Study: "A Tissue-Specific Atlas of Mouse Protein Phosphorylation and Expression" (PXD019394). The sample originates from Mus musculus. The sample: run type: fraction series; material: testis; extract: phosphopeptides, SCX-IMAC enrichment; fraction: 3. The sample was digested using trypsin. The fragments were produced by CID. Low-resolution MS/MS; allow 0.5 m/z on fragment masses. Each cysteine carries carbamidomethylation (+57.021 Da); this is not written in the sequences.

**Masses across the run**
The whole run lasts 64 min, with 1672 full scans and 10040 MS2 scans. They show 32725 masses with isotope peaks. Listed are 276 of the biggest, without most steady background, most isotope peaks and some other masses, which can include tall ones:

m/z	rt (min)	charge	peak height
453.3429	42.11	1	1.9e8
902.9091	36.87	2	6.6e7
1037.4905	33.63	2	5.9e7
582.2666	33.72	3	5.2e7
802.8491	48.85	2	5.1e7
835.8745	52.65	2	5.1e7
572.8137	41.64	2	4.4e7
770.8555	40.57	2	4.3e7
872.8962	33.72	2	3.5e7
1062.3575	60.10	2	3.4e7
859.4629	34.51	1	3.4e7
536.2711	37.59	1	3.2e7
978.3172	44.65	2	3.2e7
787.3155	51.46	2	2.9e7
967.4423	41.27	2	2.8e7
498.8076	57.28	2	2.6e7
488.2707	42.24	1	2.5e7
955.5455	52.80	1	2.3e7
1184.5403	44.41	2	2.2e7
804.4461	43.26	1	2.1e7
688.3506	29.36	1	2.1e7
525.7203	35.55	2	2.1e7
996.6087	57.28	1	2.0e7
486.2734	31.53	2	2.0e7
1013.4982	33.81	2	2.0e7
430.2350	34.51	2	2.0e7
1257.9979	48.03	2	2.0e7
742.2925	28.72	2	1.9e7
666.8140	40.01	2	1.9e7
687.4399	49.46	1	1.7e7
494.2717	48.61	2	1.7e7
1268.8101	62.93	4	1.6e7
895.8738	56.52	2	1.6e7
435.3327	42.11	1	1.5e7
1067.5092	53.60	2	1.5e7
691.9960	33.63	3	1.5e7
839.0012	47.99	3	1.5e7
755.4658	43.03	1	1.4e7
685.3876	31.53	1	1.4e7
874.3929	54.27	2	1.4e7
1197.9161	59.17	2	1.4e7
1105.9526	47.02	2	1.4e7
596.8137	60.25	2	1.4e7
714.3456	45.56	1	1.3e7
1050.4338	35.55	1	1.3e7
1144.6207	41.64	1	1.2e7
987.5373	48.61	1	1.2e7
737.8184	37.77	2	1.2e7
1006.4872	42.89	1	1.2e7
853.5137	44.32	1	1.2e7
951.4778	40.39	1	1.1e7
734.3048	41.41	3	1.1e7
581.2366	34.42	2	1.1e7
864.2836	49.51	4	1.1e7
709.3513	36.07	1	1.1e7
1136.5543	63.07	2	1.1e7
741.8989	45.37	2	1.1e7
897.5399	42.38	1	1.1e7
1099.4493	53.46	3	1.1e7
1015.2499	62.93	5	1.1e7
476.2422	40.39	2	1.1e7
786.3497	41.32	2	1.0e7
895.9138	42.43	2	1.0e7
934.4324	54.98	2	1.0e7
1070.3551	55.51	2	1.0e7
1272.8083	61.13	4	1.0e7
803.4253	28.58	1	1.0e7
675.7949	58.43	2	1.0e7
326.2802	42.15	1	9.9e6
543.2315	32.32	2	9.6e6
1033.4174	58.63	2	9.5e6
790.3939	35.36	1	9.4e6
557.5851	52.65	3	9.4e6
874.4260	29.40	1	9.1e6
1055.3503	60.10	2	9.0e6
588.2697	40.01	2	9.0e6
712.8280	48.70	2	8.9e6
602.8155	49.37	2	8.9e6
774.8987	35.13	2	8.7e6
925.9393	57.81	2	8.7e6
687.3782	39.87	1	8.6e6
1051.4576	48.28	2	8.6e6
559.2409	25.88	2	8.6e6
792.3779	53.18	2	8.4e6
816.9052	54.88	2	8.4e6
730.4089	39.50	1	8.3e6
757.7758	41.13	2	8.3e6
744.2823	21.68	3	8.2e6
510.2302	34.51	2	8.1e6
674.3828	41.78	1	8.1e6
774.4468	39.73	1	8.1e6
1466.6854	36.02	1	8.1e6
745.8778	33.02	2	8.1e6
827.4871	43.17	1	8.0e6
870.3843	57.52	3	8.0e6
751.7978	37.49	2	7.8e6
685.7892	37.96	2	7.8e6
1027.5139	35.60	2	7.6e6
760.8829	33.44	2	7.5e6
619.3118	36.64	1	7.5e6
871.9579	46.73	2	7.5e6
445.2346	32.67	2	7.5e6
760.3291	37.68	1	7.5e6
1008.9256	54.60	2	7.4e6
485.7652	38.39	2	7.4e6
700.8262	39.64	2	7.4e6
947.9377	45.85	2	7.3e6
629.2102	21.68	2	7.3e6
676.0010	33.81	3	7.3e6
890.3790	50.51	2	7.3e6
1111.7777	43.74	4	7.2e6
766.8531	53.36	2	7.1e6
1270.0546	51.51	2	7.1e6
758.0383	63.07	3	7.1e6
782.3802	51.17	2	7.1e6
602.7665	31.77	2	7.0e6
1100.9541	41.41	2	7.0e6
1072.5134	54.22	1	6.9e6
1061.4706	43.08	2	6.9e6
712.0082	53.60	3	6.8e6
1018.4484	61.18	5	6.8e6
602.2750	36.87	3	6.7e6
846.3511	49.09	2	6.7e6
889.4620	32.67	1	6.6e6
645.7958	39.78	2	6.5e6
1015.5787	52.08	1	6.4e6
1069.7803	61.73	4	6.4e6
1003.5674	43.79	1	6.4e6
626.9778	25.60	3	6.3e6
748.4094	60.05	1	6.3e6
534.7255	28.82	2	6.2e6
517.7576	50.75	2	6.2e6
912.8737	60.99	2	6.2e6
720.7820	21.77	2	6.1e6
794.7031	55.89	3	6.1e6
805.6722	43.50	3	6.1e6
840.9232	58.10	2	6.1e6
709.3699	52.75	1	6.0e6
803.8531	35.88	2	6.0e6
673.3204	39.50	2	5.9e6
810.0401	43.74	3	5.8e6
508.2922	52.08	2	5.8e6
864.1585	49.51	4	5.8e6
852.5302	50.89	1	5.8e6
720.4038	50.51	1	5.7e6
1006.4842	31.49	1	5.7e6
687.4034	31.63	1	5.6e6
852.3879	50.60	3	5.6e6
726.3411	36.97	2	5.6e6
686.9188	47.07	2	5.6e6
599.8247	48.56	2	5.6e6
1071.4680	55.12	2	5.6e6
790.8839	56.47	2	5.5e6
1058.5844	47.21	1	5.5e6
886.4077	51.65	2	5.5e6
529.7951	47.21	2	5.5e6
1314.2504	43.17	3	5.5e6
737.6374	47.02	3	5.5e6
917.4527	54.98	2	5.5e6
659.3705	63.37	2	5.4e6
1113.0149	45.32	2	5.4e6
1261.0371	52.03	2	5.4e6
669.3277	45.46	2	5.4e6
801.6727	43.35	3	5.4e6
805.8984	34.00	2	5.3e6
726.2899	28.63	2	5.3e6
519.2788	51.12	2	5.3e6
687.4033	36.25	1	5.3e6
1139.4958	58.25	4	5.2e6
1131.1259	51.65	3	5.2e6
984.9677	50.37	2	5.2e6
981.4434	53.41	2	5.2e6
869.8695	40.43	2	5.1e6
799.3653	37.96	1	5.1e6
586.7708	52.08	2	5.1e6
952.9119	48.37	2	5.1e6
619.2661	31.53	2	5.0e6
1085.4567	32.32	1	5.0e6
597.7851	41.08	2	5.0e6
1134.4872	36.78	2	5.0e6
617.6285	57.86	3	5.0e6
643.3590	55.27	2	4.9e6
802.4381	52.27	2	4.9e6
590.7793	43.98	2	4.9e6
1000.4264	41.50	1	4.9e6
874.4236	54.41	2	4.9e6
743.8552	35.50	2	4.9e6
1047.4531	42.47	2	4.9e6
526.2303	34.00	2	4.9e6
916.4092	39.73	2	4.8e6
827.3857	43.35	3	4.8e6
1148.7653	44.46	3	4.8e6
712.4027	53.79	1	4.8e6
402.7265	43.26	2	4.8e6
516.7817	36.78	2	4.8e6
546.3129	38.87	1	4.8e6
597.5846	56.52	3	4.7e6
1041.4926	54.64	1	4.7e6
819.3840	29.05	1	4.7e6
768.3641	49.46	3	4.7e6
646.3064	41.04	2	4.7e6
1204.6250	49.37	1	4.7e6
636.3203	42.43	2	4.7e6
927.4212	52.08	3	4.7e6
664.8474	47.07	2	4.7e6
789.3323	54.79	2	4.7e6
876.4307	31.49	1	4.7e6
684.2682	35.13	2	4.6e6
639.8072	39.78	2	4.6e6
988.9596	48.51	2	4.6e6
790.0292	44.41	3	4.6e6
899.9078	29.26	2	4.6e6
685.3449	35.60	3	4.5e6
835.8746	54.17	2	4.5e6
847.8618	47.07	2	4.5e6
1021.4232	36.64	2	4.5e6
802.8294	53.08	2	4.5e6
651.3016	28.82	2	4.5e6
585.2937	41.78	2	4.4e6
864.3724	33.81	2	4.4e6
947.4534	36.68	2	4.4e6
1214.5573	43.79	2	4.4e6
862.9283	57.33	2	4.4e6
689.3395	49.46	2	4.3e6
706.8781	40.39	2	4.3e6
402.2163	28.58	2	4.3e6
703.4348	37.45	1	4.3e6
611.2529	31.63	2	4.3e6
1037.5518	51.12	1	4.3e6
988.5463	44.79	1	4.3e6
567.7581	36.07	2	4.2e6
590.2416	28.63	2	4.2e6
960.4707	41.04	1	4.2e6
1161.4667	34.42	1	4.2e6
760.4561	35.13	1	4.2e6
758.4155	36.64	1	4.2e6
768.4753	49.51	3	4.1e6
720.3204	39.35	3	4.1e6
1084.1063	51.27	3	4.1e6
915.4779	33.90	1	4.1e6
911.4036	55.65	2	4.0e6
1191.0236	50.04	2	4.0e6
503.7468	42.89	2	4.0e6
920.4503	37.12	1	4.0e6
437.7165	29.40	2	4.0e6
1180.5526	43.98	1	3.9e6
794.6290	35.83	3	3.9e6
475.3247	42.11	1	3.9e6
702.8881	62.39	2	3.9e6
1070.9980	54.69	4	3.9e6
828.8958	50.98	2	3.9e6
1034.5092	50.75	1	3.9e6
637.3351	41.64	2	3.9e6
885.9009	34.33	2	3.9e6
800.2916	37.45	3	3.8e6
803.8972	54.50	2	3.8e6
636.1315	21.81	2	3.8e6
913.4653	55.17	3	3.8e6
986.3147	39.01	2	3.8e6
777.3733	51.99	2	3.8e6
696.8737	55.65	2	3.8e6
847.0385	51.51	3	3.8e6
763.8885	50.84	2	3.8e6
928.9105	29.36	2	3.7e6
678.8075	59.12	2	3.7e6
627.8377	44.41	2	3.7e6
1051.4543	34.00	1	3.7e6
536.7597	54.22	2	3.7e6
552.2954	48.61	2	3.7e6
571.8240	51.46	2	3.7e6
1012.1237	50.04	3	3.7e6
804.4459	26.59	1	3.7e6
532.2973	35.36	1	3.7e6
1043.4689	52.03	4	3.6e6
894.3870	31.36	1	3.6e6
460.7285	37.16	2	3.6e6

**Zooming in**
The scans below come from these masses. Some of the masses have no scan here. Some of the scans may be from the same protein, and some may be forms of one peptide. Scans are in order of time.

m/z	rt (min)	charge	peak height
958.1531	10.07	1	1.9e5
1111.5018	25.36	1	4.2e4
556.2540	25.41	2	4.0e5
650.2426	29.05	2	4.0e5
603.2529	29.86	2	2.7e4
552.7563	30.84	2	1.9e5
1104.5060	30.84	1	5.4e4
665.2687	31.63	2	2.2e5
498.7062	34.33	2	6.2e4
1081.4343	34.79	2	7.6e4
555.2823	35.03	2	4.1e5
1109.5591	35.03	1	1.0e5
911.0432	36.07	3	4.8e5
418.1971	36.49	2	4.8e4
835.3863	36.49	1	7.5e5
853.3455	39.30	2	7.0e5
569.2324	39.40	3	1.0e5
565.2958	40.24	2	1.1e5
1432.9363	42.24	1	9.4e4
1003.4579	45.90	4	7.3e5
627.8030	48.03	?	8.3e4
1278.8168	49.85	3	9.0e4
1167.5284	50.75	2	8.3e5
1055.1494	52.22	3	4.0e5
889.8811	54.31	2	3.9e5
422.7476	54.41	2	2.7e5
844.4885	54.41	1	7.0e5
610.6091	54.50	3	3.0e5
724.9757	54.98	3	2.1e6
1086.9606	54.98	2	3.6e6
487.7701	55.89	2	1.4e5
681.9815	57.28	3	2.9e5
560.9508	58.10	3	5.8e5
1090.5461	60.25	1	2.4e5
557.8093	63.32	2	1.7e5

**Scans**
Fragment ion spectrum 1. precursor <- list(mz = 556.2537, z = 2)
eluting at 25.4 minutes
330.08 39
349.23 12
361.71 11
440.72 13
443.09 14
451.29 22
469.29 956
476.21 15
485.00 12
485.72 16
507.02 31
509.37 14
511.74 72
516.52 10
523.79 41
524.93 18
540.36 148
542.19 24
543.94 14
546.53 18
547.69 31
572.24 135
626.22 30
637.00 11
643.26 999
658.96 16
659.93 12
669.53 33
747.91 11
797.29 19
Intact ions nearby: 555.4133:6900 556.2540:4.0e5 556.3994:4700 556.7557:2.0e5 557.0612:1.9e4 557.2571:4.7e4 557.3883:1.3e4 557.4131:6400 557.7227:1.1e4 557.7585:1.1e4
Possible peptides:
* DQAQEAPPGQA: 90%
Source protein: Dipeptidyl peptidase 3 (Dpp3, Q3THP1)
Fragment annotation: 469.29 -> y5; 540.36 -> y6; 669.53 -> y7; 572.24 -> b5; 643.26 -> b6; 451.29 -> y5-H2O; 626.22 -> b6-NH3

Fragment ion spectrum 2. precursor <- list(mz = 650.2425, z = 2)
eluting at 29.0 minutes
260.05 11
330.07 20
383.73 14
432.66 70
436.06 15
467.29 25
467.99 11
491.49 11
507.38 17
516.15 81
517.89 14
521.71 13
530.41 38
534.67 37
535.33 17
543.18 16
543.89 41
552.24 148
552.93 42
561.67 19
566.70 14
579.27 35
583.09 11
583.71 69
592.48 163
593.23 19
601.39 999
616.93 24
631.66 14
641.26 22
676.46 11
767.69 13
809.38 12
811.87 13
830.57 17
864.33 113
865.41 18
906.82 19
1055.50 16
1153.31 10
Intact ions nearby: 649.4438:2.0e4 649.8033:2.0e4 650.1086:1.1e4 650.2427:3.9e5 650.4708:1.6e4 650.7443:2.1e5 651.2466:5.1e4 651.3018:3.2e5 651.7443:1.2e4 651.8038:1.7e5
Possible peptides:
* S[Phospho]TS[Phospho]PS[Phospho]PSRLK: 55%
* S[Phospho]TS[Phospho]PSPS[Phospho]RLK: 40%
The peaks do not settle the modification site.
Source protein: U4/U6.U5 small nuclear ribonucleoprotein 27 kDa protein (Snrnp27, Q8K194)
Fragment annotation for the first candidate: 864.33 -> y7; 432.66 -> y7++; 467.29 -> y8-H3PO4++; 516.15 -> y8++ or b4-NH3; 601.39 -> parent-H3PO4++; 641.26 -> parent-H2O++; 865.41 -> y7 13C

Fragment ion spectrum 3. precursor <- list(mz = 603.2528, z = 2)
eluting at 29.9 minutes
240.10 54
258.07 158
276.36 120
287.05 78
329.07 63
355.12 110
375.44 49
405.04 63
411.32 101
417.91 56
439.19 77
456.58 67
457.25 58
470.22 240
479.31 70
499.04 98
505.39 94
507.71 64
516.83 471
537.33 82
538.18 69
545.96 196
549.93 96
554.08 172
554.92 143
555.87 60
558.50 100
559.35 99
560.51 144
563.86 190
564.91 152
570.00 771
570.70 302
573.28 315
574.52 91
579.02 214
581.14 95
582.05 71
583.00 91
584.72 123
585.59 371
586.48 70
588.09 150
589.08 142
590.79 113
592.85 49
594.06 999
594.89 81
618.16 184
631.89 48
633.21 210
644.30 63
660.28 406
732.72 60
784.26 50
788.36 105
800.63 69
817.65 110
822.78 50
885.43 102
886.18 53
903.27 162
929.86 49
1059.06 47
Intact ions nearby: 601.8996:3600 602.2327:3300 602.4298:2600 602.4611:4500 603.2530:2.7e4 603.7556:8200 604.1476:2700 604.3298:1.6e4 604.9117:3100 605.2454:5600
Possible peptides:
* [Acetyl]-MEDQSPAEEK: 99%
Source protein: Pleckstrin homology domain containing, family G (with RhoGef domain) member 5 (Plekhg5, B1AS67)
Fragment annotation: 276.36 -> y2; 405.04 -> y3; 573.28 -> y5; 287.05 -> y5++; 660.28 -> y6; 788.36 -> y7; 903.27 -> y8; 516.83 -> y9++; 417.91 -> b3; 545.96 -> b4; 633.21 -> b5; 258.07 -> y2-H2O; 885.43 -> y8-H2O; 784.26 -> b7-NH3; 594.06 -> parent-H2O++

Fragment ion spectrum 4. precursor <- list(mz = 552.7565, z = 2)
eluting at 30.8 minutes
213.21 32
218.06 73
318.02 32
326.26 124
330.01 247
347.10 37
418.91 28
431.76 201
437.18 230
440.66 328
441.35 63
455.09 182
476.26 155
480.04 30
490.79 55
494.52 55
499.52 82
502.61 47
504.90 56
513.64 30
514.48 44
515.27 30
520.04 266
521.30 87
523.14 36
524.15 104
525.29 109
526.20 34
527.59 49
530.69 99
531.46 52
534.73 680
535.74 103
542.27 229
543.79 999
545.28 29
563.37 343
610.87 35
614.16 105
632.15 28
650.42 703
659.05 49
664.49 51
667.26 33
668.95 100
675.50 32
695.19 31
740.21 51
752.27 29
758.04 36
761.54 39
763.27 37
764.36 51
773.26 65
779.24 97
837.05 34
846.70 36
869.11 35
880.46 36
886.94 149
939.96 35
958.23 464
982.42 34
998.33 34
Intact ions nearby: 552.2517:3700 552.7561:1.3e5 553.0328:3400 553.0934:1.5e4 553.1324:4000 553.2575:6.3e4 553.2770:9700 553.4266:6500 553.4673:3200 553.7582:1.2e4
Possible peptides:
* [Gln->pyro-Glu]-QLTESSEEAK: 99%
Source protein: Nuclear autoantigenic sperm protein (Nasp, Q99MD9)
Fragment annotation: 218.06 -> y2; 347.10 -> y3; 476.26 -> y4; 563.37 -> y5; 650.42 -> y6; 779.24 -> y7; 880.46 -> y8; 440.66 -> y8++; 326.26 -> b3; 455.09 -> b4; 542.27 -> b5; 958.23 -> b9; 330.01 -> y3-NH3; 545.28 -> y5-H2O; 431.76 -> y8-H2O++; 437.18 -> b4-H2O; 524.15 -> b5-H2O; 525.29 -> b5-NH3; 740.21 -> b7-H2O; 543.79 -> parent-H2O++; 526.20 -> b5-NH3 13C

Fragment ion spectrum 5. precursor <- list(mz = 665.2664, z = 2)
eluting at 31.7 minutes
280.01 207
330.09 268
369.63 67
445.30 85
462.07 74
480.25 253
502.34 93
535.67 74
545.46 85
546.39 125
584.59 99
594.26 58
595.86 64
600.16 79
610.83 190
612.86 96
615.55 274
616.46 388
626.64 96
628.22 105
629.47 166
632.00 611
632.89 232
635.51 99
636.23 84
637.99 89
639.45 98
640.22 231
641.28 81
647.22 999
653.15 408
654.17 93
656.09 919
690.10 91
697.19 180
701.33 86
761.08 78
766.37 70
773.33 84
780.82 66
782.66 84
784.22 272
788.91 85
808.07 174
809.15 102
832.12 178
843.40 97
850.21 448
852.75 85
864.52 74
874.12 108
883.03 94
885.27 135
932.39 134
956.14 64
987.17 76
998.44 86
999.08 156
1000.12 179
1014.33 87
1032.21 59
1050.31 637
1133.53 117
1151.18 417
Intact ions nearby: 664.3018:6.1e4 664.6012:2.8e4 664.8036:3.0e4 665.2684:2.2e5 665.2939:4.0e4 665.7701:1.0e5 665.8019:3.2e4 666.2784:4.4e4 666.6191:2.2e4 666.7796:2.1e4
Possible peptides:
* VTDETSGCSLTC: 99%
Source protein: Pre-mRNA-processing factor 19 (Prpf19, Q99KP6)
Fragment annotation: 280.01 -> y2; 480.25 -> y4; 640.22 -> y5; 697.19 -> y6; 784.22 -> y7; 885.27 -> y8; 1014.33 -> y9; 445.30 -> b4; 546.39 -> b5; 690.10 -> b7; 850.21 -> b8; 1050.31 -> b10; 1151.18 -> b11; 462.07 -> y4-H2O; 766.37 -> y7-H2O; 832.12 -> b8-H2O; 1032.21 -> b10-H2O; 1133.53 -> b11-H2O; 656.09 -> parent-H2O++; 641.28 -> y5 13C

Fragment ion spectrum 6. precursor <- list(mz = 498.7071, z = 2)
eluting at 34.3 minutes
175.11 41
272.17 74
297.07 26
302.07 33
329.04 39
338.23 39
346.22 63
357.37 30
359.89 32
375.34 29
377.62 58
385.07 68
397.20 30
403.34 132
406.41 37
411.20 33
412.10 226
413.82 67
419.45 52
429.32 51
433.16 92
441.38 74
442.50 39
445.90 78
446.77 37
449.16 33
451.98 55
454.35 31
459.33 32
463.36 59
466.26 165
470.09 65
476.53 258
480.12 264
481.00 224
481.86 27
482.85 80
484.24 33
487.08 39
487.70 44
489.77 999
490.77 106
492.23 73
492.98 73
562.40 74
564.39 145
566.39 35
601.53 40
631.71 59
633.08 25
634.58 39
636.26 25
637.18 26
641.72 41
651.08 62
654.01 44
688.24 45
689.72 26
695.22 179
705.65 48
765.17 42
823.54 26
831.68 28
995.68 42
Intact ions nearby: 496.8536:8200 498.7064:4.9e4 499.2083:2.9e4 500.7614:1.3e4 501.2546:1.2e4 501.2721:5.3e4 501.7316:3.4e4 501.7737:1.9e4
Possible peptides:
* [Acetyl]-MQMAM[Oxidation]NGR: 98%
Source protein: Aspartyl aminopeptidase (Dnpep, Q3TVK3)
Fragment annotation: 175.11 -> y1; 346.22 -> y3; 564.39 -> y5; 695.22 -> y6; 412.10 -> y7++; 302.07 -> b2; 433.16 -> b3; 651.08 -> b5; 765.17 -> b6; 487.08 -> b4-NH3; 489.77 -> parent-H2O++

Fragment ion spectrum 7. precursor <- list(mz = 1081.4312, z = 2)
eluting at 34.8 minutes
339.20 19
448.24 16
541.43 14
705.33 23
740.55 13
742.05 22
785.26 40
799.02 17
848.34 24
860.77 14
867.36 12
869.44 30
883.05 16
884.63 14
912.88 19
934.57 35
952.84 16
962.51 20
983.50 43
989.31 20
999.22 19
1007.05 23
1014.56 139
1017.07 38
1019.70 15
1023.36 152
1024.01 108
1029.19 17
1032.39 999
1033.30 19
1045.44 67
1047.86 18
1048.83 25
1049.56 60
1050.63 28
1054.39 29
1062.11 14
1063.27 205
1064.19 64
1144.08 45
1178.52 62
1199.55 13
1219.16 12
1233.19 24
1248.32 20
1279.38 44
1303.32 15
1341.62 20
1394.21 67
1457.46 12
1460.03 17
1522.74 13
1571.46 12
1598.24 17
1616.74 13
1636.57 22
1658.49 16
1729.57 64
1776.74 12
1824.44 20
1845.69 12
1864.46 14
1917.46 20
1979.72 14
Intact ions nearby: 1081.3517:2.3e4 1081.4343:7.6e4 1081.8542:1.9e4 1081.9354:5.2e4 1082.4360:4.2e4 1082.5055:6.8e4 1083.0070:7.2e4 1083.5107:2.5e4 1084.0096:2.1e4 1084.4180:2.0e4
Possible peptides:
* AS[Phospho]VSTNQDTDENDQELGMK: 80%
* ASVS[Phospho]TNQDTDENDQELGMK: 15%
The peaks do not settle the modification site.
Source protein: 182 kDa tankyrase-1-binding protein (Tnks1bp1, P58871)
Fragment annotation for the first candidate: 705.33 -> y6; 934.57 -> y8; 1063.27 -> y9; 1178.52 -> y10; 1279.38 -> y11; 1636.57 -> y14; 869.44 -> y15++; 1457.46 -> b13; 1045.44 -> y9-H2O; 785.26 -> b8-H3PO4; 1729.57 -> b16-H3PO4; 1917.46 -> b18-H3PO4; 1032.39 -> parent-H3PO4++; 1064.19 -> y9 13C

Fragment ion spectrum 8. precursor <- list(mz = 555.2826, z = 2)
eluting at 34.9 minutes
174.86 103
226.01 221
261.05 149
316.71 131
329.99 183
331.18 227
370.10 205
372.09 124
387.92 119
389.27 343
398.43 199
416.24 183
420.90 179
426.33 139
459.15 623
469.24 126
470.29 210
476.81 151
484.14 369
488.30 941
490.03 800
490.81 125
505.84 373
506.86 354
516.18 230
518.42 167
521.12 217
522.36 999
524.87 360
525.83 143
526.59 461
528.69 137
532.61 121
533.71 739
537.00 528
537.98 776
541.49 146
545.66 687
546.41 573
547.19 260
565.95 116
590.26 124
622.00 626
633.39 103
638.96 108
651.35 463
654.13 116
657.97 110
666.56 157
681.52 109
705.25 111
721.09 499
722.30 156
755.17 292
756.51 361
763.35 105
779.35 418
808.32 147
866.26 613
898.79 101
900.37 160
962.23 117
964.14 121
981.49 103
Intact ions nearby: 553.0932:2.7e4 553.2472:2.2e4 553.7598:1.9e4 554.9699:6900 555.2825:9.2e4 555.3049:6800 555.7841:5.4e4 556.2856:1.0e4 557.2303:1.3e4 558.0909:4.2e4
Possible peptides:
* [Carbamyl]-SISGAYVQNK: 90%
Source protein: Nuclear autoantigenic sperm protein (Nasp, Q99MD9)
Fragment annotation: 261.05 -> y2; 389.27 -> y3; 488.30 -> y4; 651.35 -> y5; 779.35 -> y7; 866.26 -> y8; 331.18 -> b3; 459.15 -> b5; 372.09 -> y3-NH3; 470.29 -> y4-H2O; 226.01 -> b2-H2O; 370.10 -> b4-H2O; 546.41 -> parent-H2O++

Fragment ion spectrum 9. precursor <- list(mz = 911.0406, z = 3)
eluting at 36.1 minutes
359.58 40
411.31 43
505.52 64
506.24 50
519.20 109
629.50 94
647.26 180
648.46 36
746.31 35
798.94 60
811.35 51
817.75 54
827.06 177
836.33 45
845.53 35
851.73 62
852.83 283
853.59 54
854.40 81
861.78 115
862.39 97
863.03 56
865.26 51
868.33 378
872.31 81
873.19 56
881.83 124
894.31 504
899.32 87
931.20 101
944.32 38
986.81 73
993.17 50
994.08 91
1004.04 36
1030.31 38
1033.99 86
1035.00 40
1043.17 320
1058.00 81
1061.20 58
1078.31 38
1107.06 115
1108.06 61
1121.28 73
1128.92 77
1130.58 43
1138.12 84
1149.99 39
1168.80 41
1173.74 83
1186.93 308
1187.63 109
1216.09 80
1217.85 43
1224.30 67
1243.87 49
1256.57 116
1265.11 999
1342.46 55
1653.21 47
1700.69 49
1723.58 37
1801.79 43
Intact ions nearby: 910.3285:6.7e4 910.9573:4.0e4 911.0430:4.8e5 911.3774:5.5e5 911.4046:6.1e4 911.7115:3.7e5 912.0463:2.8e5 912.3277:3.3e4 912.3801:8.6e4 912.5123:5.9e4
Possible peptides:
* ITGLSSGGAGAS[Phospho]DDEDSAEGQVQCRPS: 30%
* ITGLSSGGAGASDDEDS[Phospho]AEGQVQCRPS: 25%
* ITGLSS[Phospho]GGAGASDDEDSAEGQVQCRPS: 20%
* ITGLS[Phospho]SGGAGASDDEDSAEGQVQCRPS: 10%
* none of these: 15%
The peaks do not settle the modification site.
Source protein: WD and tetratricopeptide repeats protein 1 (Wdtc1, Q80ZK9)
Fragment annotation for the first candidate: 519.20 -> y4; 647.26 -> y5; 746.31 -> y6; 931.20 -> y8; 1130.58 -> y22++; 1173.74 -> y23++; 872.31 -> b11; 836.33 -> b18++; 1043.17 -> b22++; 1107.06 -> b23++; 1186.93 -> b24++; 1265.11 -> b25++; 881.83 -> y16-H3PO4++; 854.40 -> b11-H2O; 851.73 -> b19-H3PO4++; 944.32 -> b21-H3PO4++; 1033.99 -> b22-H2O++; 1058.00 -> b23-H3PO4++; 1138.12 -> b24-H3PO4++; 1216.09 -> b25-H3PO4++; 994.08 -> b22-H3PO4++ or y18++; 648.46 -> y5 13C; 873.19 -> b11 13C

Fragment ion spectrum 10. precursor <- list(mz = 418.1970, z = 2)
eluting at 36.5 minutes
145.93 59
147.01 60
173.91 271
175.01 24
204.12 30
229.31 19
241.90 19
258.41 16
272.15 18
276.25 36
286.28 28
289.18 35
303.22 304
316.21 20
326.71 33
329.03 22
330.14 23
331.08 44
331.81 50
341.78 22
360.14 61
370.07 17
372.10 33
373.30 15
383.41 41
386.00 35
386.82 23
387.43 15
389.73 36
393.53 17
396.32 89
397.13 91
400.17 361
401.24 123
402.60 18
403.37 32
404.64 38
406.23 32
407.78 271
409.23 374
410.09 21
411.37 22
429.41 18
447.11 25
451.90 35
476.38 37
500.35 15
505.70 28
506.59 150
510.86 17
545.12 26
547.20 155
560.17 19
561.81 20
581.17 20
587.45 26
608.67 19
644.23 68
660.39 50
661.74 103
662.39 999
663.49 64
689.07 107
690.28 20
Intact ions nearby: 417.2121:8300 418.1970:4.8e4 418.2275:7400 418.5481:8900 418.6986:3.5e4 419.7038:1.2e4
Possible peptides:
* [Acetyl]-MDASLEK: 98%
Source protein: Pyridoxal-dependent decarboxylase domain-containing protein 1 (Pdxdc1, Q99K01)
Fragment annotation: 147.01 -> y1; 276.25 -> y2; 476.38 -> y4; 547.20 -> y5; 662.39 -> y6; 173.91 -> b1; 289.18 -> b2; 360.14 -> b3; 447.11 -> b4; 689.07 -> b6; 644.23 -> y6-H2O; 409.23 -> parent-H2O++; 663.49 -> y6 13C

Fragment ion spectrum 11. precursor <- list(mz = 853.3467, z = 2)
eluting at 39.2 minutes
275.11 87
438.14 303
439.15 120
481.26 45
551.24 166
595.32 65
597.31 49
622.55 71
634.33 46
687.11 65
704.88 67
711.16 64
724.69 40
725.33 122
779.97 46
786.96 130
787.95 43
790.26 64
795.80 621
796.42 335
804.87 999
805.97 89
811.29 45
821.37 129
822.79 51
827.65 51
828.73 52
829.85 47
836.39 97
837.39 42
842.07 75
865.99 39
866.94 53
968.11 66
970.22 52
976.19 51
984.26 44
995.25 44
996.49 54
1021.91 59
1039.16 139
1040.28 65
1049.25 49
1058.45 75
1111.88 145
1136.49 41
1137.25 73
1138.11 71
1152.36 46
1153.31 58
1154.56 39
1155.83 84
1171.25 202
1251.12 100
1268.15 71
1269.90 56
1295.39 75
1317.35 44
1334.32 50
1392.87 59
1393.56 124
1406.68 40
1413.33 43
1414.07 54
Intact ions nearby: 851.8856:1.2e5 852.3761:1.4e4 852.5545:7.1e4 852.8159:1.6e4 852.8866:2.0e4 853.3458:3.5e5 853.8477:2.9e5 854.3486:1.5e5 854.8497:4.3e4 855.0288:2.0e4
Possible peptides:
* EAIS[Phospho]DDEDEALYQK: 90%
Source protein: Transport and Golgi organization protein 6 homolog (Tango6, Q8C3S2)
Fragment annotation: 275.11 -> y2; 438.14 -> y3; 551.24 -> y4; 481.26 -> b4; 711.16 -> b6; 1137.25 -> b10-H2O; 1413.33 -> b12-H2O; 439.15 -> y3 13C

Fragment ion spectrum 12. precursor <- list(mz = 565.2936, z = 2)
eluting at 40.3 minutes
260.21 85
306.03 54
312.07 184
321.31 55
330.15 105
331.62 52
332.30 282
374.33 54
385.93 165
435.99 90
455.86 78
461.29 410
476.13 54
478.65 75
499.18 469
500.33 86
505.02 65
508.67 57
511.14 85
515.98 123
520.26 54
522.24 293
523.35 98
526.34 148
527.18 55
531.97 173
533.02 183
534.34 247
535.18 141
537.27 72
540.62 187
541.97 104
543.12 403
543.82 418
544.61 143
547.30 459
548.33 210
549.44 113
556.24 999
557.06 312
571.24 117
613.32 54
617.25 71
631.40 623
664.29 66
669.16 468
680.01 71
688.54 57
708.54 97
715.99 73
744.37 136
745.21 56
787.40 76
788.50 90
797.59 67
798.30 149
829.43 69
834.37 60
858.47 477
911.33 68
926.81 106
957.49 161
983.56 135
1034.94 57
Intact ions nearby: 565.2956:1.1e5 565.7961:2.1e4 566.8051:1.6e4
Possible peptides:
* [Carbamyl]-EVNLAVENAK: 90%
Source protein: 4-trimethylaminobutyraldehyde dehydrogenase (Aldh9a1, Q9JLJ2)
Fragment annotation: 332.30 -> y3; 461.29 -> y4; 631.40 -> y6; 744.37 -> y7; 858.47 -> y8; 957.49 -> y9; 385.93 -> b3; 499.18 -> b4; 669.16 -> b6; 798.30 -> b7; 983.56 -> b9; 613.32 -> y6-H2O; 556.24 -> parent-H2O++; 500.33 -> b4 13C; 745.21 -> y7 13C

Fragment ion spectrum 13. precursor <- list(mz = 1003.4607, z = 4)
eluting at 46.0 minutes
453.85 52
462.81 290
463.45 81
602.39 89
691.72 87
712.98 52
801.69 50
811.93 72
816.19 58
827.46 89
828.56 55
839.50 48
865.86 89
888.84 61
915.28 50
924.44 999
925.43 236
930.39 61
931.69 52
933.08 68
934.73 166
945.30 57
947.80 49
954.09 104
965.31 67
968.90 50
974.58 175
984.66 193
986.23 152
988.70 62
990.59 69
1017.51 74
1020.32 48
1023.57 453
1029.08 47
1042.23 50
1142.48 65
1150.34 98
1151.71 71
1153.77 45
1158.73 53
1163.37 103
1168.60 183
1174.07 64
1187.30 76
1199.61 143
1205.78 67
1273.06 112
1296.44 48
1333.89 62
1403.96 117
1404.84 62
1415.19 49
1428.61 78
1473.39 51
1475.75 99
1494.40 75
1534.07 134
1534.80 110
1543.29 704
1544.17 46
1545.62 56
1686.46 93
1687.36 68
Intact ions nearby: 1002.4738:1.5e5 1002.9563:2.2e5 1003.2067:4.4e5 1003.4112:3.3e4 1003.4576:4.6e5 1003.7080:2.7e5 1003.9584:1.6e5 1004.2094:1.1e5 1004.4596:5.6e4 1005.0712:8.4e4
Possible peptides:
* GSS[Phospho]WQNWPGGAKARTLEQESEQT[Phospho]PGPARPQSLSQGK: 30%
* GS[Phospho]SWQNWPGGAKARTLEQESEQT[Phospho]PGPARPQSLSQGK: 30%
* GSS[Phospho]WQNWPGGAKARTLEQESEQTPGPARPQSLS[Phospho]QGK: 5%
* none of these: 35%
The peaks do not settle the modification site.
Source protein: Protein FAM193B (Fam193b, Q3U2K0), if the peptide is right
Fragment annotation for the first candidate: 1168.60 -> y11; 924.44 -> y17++; 1174.07 -> y21++; 1543.29 -> y29++; 1023.57 -> b8; 954.09 -> b17++; 602.39 -> y6-NH3; 827.46 -> y8-NH3; 1151.71 -> y11-NH3; 1494.40 -> y29-H3PO4++; 1545.62 -> b14-H2O; 968.90 -> b18-H3PO4++; 1205.78 -> b22-H3PO4++; 1296.44 -> b23-H3PO4++; 463.45 -> b8-H3PO4++ or b7++; 828.56 -> y8-NH3 13C

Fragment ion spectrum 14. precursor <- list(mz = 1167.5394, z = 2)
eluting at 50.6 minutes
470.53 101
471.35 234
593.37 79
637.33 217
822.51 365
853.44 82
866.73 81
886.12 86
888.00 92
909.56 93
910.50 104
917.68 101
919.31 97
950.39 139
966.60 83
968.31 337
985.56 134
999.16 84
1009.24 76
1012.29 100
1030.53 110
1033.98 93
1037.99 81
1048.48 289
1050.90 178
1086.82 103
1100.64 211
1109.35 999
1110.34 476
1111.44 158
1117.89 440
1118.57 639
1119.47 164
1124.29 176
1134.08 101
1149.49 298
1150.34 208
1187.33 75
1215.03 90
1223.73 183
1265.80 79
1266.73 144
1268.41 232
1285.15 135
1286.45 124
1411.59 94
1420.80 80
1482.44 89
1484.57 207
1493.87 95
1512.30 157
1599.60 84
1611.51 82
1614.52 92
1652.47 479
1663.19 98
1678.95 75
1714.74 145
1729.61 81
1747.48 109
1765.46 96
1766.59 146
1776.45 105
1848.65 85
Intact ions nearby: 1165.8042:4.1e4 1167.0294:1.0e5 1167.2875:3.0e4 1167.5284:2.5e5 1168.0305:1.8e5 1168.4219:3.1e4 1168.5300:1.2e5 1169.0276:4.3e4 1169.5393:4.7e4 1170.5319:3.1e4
Possible peptides:
* SPVDSPVPASMFAPEPSS[Phospho]PGAAR: 80%
* SPVDSPVPASMFAPEPS[Phospho]SPGAAR: 20%
The peaks do not settle the modification site.
Source protein: GTP-binding protein 1 (Gtpbp1, O08582)
Fragment annotation for the first candidate: 471.35 -> y5; 822.51 -> y8; 1048.48 -> y10; 1266.73 -> y12; 1484.57 -> y14; 1652.47 -> y16; 1848.65 -> y18; 968.31 -> y19++; 1124.29 -> y22++; 1286.45 -> b13; 853.44 -> y9-H3PO4; 950.39 -> y10-H3PO4; 1030.53 -> y10-H2O; 1678.95 -> b17-H2O; 909.56 -> a10; 919.31 -> b10-H2O or y19-H3PO4++; 1118.57 -> parent-H3PO4++

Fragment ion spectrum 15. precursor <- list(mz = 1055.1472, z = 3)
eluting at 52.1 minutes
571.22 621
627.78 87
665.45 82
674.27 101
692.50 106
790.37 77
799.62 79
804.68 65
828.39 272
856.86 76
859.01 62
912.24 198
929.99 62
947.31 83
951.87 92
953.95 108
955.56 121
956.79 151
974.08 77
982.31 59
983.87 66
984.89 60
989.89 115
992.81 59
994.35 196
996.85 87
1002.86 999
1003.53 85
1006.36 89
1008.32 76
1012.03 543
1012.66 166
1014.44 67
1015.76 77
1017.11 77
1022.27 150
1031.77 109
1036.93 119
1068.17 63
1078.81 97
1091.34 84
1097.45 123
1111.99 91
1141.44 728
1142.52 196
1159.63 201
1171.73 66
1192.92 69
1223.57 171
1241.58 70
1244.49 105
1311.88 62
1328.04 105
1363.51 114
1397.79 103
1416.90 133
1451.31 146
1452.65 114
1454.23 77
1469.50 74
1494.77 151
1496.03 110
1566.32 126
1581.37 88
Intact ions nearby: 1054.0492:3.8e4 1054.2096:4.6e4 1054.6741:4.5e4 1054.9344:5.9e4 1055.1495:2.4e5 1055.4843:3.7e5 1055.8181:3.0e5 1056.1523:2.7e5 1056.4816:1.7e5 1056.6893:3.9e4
Possible peptides:
* ATT[Phospho]PQLTDVSEDLDQQSLPSEPEEALNR: 70%
* AT[Phospho]TPQLTDVSEDLDQQSLPSEPEEALNR: 15%
* none of these: 15%
The peaks do not settle the modification site.
Source protein: Reticulophagy regulator 2 (Retreg2, Q6NS82)
Fragment annotation for the first candidate: 828.39 -> y7; 1141.44 -> y10; 571.22 -> y10++; 627.78 -> y11++; 1469.50 -> y13; 799.62 -> y14++; 856.86 -> y15++; 1078.81 -> y19++; 1496.03 -> y26++; 1223.57 -> b11; 912.24 -> b16++; 955.56 -> b17++; 1012.03 -> b18++; 1452.65 -> y13-NH3; 790.37 -> y14-H2O++; 674.27 -> b6-H2O; 1002.86 -> b18-H2O++; 1159.63 -> b21-H2O++; 1142.52 -> y10 13C

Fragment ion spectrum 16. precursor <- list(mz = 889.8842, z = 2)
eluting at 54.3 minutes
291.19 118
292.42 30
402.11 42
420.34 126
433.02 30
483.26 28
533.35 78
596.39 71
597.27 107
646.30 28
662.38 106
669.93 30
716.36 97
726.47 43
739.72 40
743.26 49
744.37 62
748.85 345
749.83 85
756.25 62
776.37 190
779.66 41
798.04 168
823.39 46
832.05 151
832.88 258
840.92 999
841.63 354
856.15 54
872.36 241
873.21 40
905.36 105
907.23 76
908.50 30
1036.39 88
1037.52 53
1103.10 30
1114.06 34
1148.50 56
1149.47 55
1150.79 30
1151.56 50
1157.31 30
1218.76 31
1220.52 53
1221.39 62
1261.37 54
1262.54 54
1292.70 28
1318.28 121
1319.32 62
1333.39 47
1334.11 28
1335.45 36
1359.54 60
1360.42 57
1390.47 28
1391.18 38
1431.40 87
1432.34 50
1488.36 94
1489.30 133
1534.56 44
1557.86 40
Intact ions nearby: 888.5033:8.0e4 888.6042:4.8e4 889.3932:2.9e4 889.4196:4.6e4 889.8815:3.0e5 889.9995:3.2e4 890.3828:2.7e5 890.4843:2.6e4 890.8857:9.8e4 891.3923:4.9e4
Possible peptides:
* LAYLS[Phospho]DEMNEIESGK: 99%
Source protein: Exosome complex exonuclease RRP44 (Dis3, Q9CSH3)
Fragment annotation: 291.19 -> y3; 420.34 -> y4; 533.35 -> y5; 662.38 -> y6; 776.37 -> y7; 1036.39 -> y9; 1151.56 -> y10; 1318.28 -> y11; 1431.40 -> y12; 716.36 -> y12++; 798.04 -> y13++; 743.26 -> b6; 872.36 -> b7; 1359.54 -> b11; 1488.36 -> b12; 402.11 -> y4-H2O; 1220.52 -> y11-H3PO4; 1333.39 -> y12-H3PO4; 748.85 -> y13-H3PO4++; 905.36 -> b8-H3PO4; 1148.50 -> b10-H3PO4; 1261.37 -> b11-H3PO4; 1390.47 -> b12-H3PO4; 1534.56 -> b14-H3PO4; 840.92 -> parent-H3PO4++; 873.21 -> b7 13C; 1037.52 -> y9 13C; 1262.54 -> b11-H3PO4 13C; 1319.32 -> y11 13C; 1360.42 -> b11 13C; 1432.34 -> y12 13C

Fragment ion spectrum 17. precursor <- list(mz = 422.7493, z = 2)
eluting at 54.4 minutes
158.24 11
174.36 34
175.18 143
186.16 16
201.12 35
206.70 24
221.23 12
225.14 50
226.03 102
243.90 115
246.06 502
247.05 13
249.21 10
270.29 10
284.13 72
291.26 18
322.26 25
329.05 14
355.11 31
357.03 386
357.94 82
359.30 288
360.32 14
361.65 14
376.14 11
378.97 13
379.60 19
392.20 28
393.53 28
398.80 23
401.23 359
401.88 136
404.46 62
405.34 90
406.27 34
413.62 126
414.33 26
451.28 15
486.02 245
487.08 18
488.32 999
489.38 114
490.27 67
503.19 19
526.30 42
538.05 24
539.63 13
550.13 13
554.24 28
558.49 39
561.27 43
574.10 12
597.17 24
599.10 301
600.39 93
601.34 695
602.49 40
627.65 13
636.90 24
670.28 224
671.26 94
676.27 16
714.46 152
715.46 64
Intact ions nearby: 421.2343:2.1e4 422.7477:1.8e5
Possible peptides:
* [Carbamyl]-SLLELAR: 90%
Source protein: Nuclear autoantigenic sperm protein (Nasp, Q99MD9)
Fragment annotation: 175.18 -> y1; 246.06 -> y2; 359.30 -> y3; 488.32 -> y4; 601.34 -> y5; 714.46 -> y6; 243.90 -> b2; 357.03 -> b3; 486.02 -> b4; 599.10 -> b5; 670.28 -> b6; 226.03 -> b2-H2O; 413.62 -> parent-H2O++; 357.94 -> b3 13C; 360.32 -> y3 13C; 487.08 -> b4 13C; 489.38 -> y4 13C; 602.49 -> y5 13C; 671.26 -> b6 13C; 715.46 -> y6 13C

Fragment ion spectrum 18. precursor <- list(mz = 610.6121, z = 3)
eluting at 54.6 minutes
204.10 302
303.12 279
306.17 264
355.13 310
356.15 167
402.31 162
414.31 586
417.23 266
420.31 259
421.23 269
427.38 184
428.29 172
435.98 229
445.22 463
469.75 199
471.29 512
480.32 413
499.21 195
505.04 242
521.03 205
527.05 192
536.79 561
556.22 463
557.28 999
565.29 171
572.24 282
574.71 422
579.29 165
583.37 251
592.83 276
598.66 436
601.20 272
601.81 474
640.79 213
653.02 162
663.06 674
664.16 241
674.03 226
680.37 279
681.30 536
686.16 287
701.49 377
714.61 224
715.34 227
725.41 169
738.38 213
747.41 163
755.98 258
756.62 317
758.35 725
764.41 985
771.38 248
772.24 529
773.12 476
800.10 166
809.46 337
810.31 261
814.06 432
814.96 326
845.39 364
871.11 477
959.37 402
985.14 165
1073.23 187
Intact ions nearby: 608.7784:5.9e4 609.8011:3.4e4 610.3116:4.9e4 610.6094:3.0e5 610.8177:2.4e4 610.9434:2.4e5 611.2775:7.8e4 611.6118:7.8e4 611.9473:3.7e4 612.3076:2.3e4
Possible peptides:
* S[Phospho]ATDADMVNSGWLVVGK: 60%
* SAT[Phospho]DADMVNSGWLVVGK: 40%
The peaks do not settle the modification site.
Source protein: Golgi-specific brefeldin A-resistance guanine nucleotide exchange factor 1 (Gbf1, Q6DFZ1)
Fragment annotation for the first candidate: 204.10 -> y2; 303.12 -> y3; 402.31 -> y4; 701.49 -> y6; 758.35 -> y7; 845.39 -> y8; 959.37 -> y9; 480.32 -> y9++; 653.02 -> y12++; 772.24 -> b7; 871.11 -> b8; 435.98 -> b8++; 985.14 -> b9; 536.79 -> b10++; 565.29 -> b11++; 714.61 -> b13++; 764.41 -> b14++; 814.06 -> b15++; 674.03 -> b7-H3PO4; 556.22 -> b11-H2O++

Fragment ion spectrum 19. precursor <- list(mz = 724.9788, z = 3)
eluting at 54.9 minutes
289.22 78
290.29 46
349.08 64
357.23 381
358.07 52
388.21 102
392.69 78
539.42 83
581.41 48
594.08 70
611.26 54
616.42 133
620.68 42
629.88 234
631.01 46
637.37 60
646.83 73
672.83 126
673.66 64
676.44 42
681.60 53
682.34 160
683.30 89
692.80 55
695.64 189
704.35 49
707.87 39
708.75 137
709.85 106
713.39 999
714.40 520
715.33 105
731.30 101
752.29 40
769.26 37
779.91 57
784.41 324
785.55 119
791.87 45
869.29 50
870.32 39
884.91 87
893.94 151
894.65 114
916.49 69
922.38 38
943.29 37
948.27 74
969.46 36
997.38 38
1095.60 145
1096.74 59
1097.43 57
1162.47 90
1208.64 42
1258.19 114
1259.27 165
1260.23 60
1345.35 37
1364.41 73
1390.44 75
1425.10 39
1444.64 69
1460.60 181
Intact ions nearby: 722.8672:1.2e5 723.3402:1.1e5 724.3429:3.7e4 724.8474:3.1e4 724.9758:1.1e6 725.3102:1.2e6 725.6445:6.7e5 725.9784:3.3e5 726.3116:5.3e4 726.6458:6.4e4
Possible peptides:
* AYS[Phospho]FCGTVEYMAPEVVNR: 95%
Source protein: Ribosomal protein S6 kinase alpha-3 (Rps6ka3, P18654) (or a close relative)
Fragment annotation: 289.22 -> y2; 388.21 -> y3; 616.42 -> y5; 713.39 -> y6; 357.23 -> y6++; 784.41 -> y7; 392.69 -> y7++; 704.35 -> y12++; 1095.60 -> b9; 1258.19 -> b10; 629.88 -> b10++; 1460.60 -> b12; 611.26 -> b5-H3PO4; 769.26 -> b7-H3PO4; 948.27 -> b8-H2O; 997.38 -> b9-H3PO4; 620.68 -> b10-H2O++; 714.40 -> y6 13C; 785.55 -> y7 13C; 1096.74 -> b9 13C

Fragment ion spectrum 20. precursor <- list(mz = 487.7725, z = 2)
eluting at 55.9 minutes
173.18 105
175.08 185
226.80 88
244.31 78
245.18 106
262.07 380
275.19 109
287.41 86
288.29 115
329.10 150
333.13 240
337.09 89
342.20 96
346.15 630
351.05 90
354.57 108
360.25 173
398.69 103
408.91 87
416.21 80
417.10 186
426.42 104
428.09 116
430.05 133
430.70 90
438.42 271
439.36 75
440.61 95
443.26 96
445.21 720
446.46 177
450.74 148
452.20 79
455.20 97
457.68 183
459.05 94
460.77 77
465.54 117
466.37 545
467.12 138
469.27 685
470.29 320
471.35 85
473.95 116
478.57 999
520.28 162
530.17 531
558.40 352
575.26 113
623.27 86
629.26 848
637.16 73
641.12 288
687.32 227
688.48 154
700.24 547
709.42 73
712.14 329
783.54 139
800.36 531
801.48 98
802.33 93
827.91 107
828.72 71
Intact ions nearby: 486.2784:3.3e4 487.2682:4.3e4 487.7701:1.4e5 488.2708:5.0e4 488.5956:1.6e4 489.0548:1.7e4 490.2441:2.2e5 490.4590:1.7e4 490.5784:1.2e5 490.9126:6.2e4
Possible peptides:
* [Carbamyl]-MLELVAQK: 90%
Source protein: UBX domain-containing protein 1 (Ubxn1, Q922Y1)
Fragment annotation: 275.19 -> y2; 346.15 -> y3; 445.21 -> y4; 558.40 -> y5; 687.32 -> y6; 800.36 -> y7; 175.08 -> b1; 417.10 -> b3; 530.17 -> b4; 629.26 -> b5; 700.24 -> b6; 329.10 -> y3-NH3; 478.57 -> parent-H2O++; 801.48 -> y7 13C

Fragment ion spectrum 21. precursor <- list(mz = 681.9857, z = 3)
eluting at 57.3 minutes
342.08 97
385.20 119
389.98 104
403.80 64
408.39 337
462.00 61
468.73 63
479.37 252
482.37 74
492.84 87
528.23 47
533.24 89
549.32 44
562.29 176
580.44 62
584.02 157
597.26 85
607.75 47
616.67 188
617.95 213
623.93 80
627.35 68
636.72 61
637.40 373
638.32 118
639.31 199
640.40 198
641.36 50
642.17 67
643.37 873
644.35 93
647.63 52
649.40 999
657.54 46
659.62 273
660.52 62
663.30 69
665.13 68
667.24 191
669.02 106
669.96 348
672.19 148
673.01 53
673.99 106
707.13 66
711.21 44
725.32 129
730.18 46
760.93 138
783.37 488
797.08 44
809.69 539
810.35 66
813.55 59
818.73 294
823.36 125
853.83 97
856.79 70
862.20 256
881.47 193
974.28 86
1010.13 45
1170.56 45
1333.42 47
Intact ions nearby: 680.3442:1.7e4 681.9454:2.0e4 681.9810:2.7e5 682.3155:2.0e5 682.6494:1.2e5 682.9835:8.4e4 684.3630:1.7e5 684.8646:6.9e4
Possible peptides:
* SPPSGSQS[Phospho]LLEGIMTASSSK: 50%
* S[Phospho]PPSGSQSLLEGIMTASSSK: 25%
* SPPSGS[Phospho]QSLLEGIMTASSSK: 10%
* none of these: 15%
The peaks do not settle the modification site.
Source protein: 182 kDa tankyrase-1-binding protein (Tnks1bp1, P58871)
Fragment annotation for the first candidate: 408.39 -> y4; 479.37 -> y5; 580.44 -> y6; 881.47 -> y9; 667.24 -> b13++; 783.37 -> b15++; 760.93 -> y15-H3PO4++; 823.36 -> b9-H3PO4; 533.24 -> b11-H3PO4++; 813.55 -> b17-H3PO4++; 649.40 -> parent-H3PO4+++

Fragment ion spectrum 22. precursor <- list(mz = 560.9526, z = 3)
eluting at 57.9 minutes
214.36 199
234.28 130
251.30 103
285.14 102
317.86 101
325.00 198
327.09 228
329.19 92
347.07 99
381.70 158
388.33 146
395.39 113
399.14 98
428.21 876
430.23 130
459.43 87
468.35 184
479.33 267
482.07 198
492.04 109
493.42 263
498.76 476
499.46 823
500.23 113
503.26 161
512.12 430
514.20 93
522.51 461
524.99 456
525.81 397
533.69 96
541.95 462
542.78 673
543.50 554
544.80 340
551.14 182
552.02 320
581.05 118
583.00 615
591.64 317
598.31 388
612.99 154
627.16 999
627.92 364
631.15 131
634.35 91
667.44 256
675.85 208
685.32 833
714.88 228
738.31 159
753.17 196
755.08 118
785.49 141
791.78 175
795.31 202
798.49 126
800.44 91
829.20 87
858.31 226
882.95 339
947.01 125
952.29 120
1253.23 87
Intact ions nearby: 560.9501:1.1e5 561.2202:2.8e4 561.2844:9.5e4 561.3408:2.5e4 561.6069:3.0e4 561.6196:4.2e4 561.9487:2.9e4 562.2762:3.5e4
Possible peptides:
* S[Phospho]LSELCLISVAPGVR: 80%
* SLS[Phospho]ELCLISVAPGVR: 20%
The peaks do not settle the modification site.
Source protein: Pleckstrin homology domain containing, family G (with RhoGef domain) member 5 (Plekhg5, B1AS67)
Fragment annotation for the first candidate: 428.21 -> y4; 598.31 -> y6; 685.32 -> y7; 798.49 -> y8; 498.76 -> b8++; 541.95 -> b9++; 591.64 -> b10++; 627.16 -> b11++; 675.85 -> b12++; 399.14 -> b4-H3PO4; 493.42 -> b9-H3PO4++; 583.00 -> b10-H2O++

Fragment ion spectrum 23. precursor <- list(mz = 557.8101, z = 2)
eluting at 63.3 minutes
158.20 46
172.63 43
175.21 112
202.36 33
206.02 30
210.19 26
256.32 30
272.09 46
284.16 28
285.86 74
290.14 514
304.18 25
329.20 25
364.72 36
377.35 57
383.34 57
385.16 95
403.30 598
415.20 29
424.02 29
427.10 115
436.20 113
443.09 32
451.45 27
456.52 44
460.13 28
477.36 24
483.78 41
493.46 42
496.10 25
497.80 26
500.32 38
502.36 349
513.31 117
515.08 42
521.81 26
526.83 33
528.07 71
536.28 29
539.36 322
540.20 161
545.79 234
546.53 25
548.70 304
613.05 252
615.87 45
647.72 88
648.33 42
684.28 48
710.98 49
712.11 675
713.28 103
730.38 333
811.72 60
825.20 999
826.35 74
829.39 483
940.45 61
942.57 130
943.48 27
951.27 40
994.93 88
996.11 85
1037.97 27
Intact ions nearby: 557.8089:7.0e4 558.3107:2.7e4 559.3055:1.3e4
Possible peptides:
* [Carbamyl]-EIVDLVLDR: 90%
Source protein: Tubulin alpha-3 chain (Tuba3a, P05214)
Fragment annotation: 175.21 -> y1; 290.14 -> y2; 403.30 -> y3; 502.36 -> y4; 730.38 -> y6; 829.39 -> y7; 942.57 -> y8; 385.16 -> b3; 500.32 -> b4; 613.05 -> b5; 712.11 -> b6; 825.20 -> b7; 940.45 -> b8; 272.09 -> y2-H2O; 548.70 -> parent-H2O++; 713.28 -> b6 13C; 826.35 -> b7 13C; 943.48 -> y8 13C

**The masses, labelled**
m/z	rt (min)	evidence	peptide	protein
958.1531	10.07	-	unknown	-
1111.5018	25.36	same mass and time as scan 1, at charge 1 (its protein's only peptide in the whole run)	DQAQEAPPGQA	Dpp3 (rests on one peptide)
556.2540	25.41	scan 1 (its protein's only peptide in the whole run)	DQAQEAPPGQA	Dpp3 (rests on one peptide)
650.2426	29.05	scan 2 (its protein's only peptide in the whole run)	S[Phospho]TS[Phospho]PS[Phospho]PSRLK (site uncertain)	Snrnp27 (rests on one peptide)
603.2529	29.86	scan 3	[Acetyl]-MEDQSPAEEK	Plekhg5
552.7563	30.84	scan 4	[Gln->pyro-Glu]-QLTESSEEAK	Nasp
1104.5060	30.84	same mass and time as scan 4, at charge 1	[Gln->pyro-Glu]-QLTESSEEAK	Nasp
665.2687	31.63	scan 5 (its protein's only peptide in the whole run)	VTDETSGCSLTC	Prpf19 (rests on one peptide)
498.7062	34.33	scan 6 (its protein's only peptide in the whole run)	[Acetyl]-MQMAM[Oxidation]NGR	Dnpep (rests on one peptide)
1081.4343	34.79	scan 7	AS[Phospho]VSTNQDTDENDQELGMK (site uncertain)	Tnks1bp1
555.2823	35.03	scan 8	[Carbamyl]-SISGAYVQNK	Nasp
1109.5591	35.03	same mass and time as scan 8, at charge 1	[Carbamyl]-SISGAYVQNK	Nasp
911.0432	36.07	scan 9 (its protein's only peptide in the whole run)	ITGLSSGGAGAS[Phospho]DDEDSAEGQVQCRPS (site uncertain)	Wdtc1 (rests on one peptide)
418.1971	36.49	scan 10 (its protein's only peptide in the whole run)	[Acetyl]-MDASLEK	Pdxdc1 (rests on one peptide)
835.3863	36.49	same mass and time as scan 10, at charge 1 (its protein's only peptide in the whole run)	[Acetyl]-MDASLEK	Pdxdc1 (rests on one peptide)
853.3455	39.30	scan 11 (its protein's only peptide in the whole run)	EAIS[Phospho]DDEDEALYQK	Tango6 (rests on one peptide)
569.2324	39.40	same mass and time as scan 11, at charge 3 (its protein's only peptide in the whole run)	EAIS[Phospho]DDEDEALYQK	Tango6 (rests on one peptide)
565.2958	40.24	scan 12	[Carbamyl]-EVNLAVENAK	Aldh9a1
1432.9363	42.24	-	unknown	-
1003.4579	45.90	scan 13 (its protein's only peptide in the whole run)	GSS[Phospho]WQNWPGGAKARTLEQESEQT[Phospho]PGPARPQSLSQGK (only a guess)	Fam193b, if the peptide is right (rests on one peptide)
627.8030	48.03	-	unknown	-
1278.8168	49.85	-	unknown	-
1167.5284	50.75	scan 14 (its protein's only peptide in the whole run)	SPVDSPVPASMFAPEPSS[Phospho]PGAAR (site uncertain)	Gtpbp1 (rests on one peptide)
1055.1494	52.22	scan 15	ATT[Phospho]PQLTDVSEDLDQQSLPSEPEEALNR (site uncertain)	Retreg2
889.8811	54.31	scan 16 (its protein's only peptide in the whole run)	LAYLS[Phospho]DEMNEIESGK	Dis3 (rests on one peptide)
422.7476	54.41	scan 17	[Carbamyl]-SLLELAR	Nasp
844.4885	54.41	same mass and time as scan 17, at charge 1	[Carbamyl]-SLLELAR	Nasp
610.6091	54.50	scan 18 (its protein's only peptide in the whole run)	S[Phospho]ATDADMVNSGWLVVGK (site uncertain)	Gbf1 (rests on one peptide)
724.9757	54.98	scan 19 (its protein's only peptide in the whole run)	AYS[Phospho]FCGTVEYMAPEVVNR	Rps6ka3 (or a close relative) (rests on one peptide)
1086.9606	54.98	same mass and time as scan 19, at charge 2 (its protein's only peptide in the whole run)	AYS[Phospho]FCGTVEYMAPEVVNR	Rps6ka3 (or a close relative) (rests on one peptide)
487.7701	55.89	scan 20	[Carbamyl]-MLELVAQK	Ubxn1
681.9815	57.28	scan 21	SPPSGSQS[Phospho]LLEGIMTASSSK (site uncertain)	Tnks1bp1
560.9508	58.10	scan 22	S[Phospho]LSELCLISVAPGVR (site uncertain)	Plekhg5
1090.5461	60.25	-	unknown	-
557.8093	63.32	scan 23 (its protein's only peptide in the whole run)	[Carbamyl]-EIVDLVLDR	Tuba3a (rests on one peptide)

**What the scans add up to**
- Scans 3 and 22: 2 peptides of Pleckstrin homology domain containing, family G (with RhoGef domain) member 5 (Plekhg5, B1AS67). These scans cover residues 1-10 and 949-963 of its 1060 residues.
- Scans 4, 8 and 17: 3 peptides of Nuclear autoantigenic sperm protein (Nasp, Q99MD9). These scans cover residues 94-100, 204-213 and 242-251 of its 773 residues.
- Scans 7 and 21: 2 peptides of 182 kDa tankyrase-1-binding protein (Tnks1bp1, P58871). These scans cover residues 886-904 and 1437-1456 of its 1720 residues.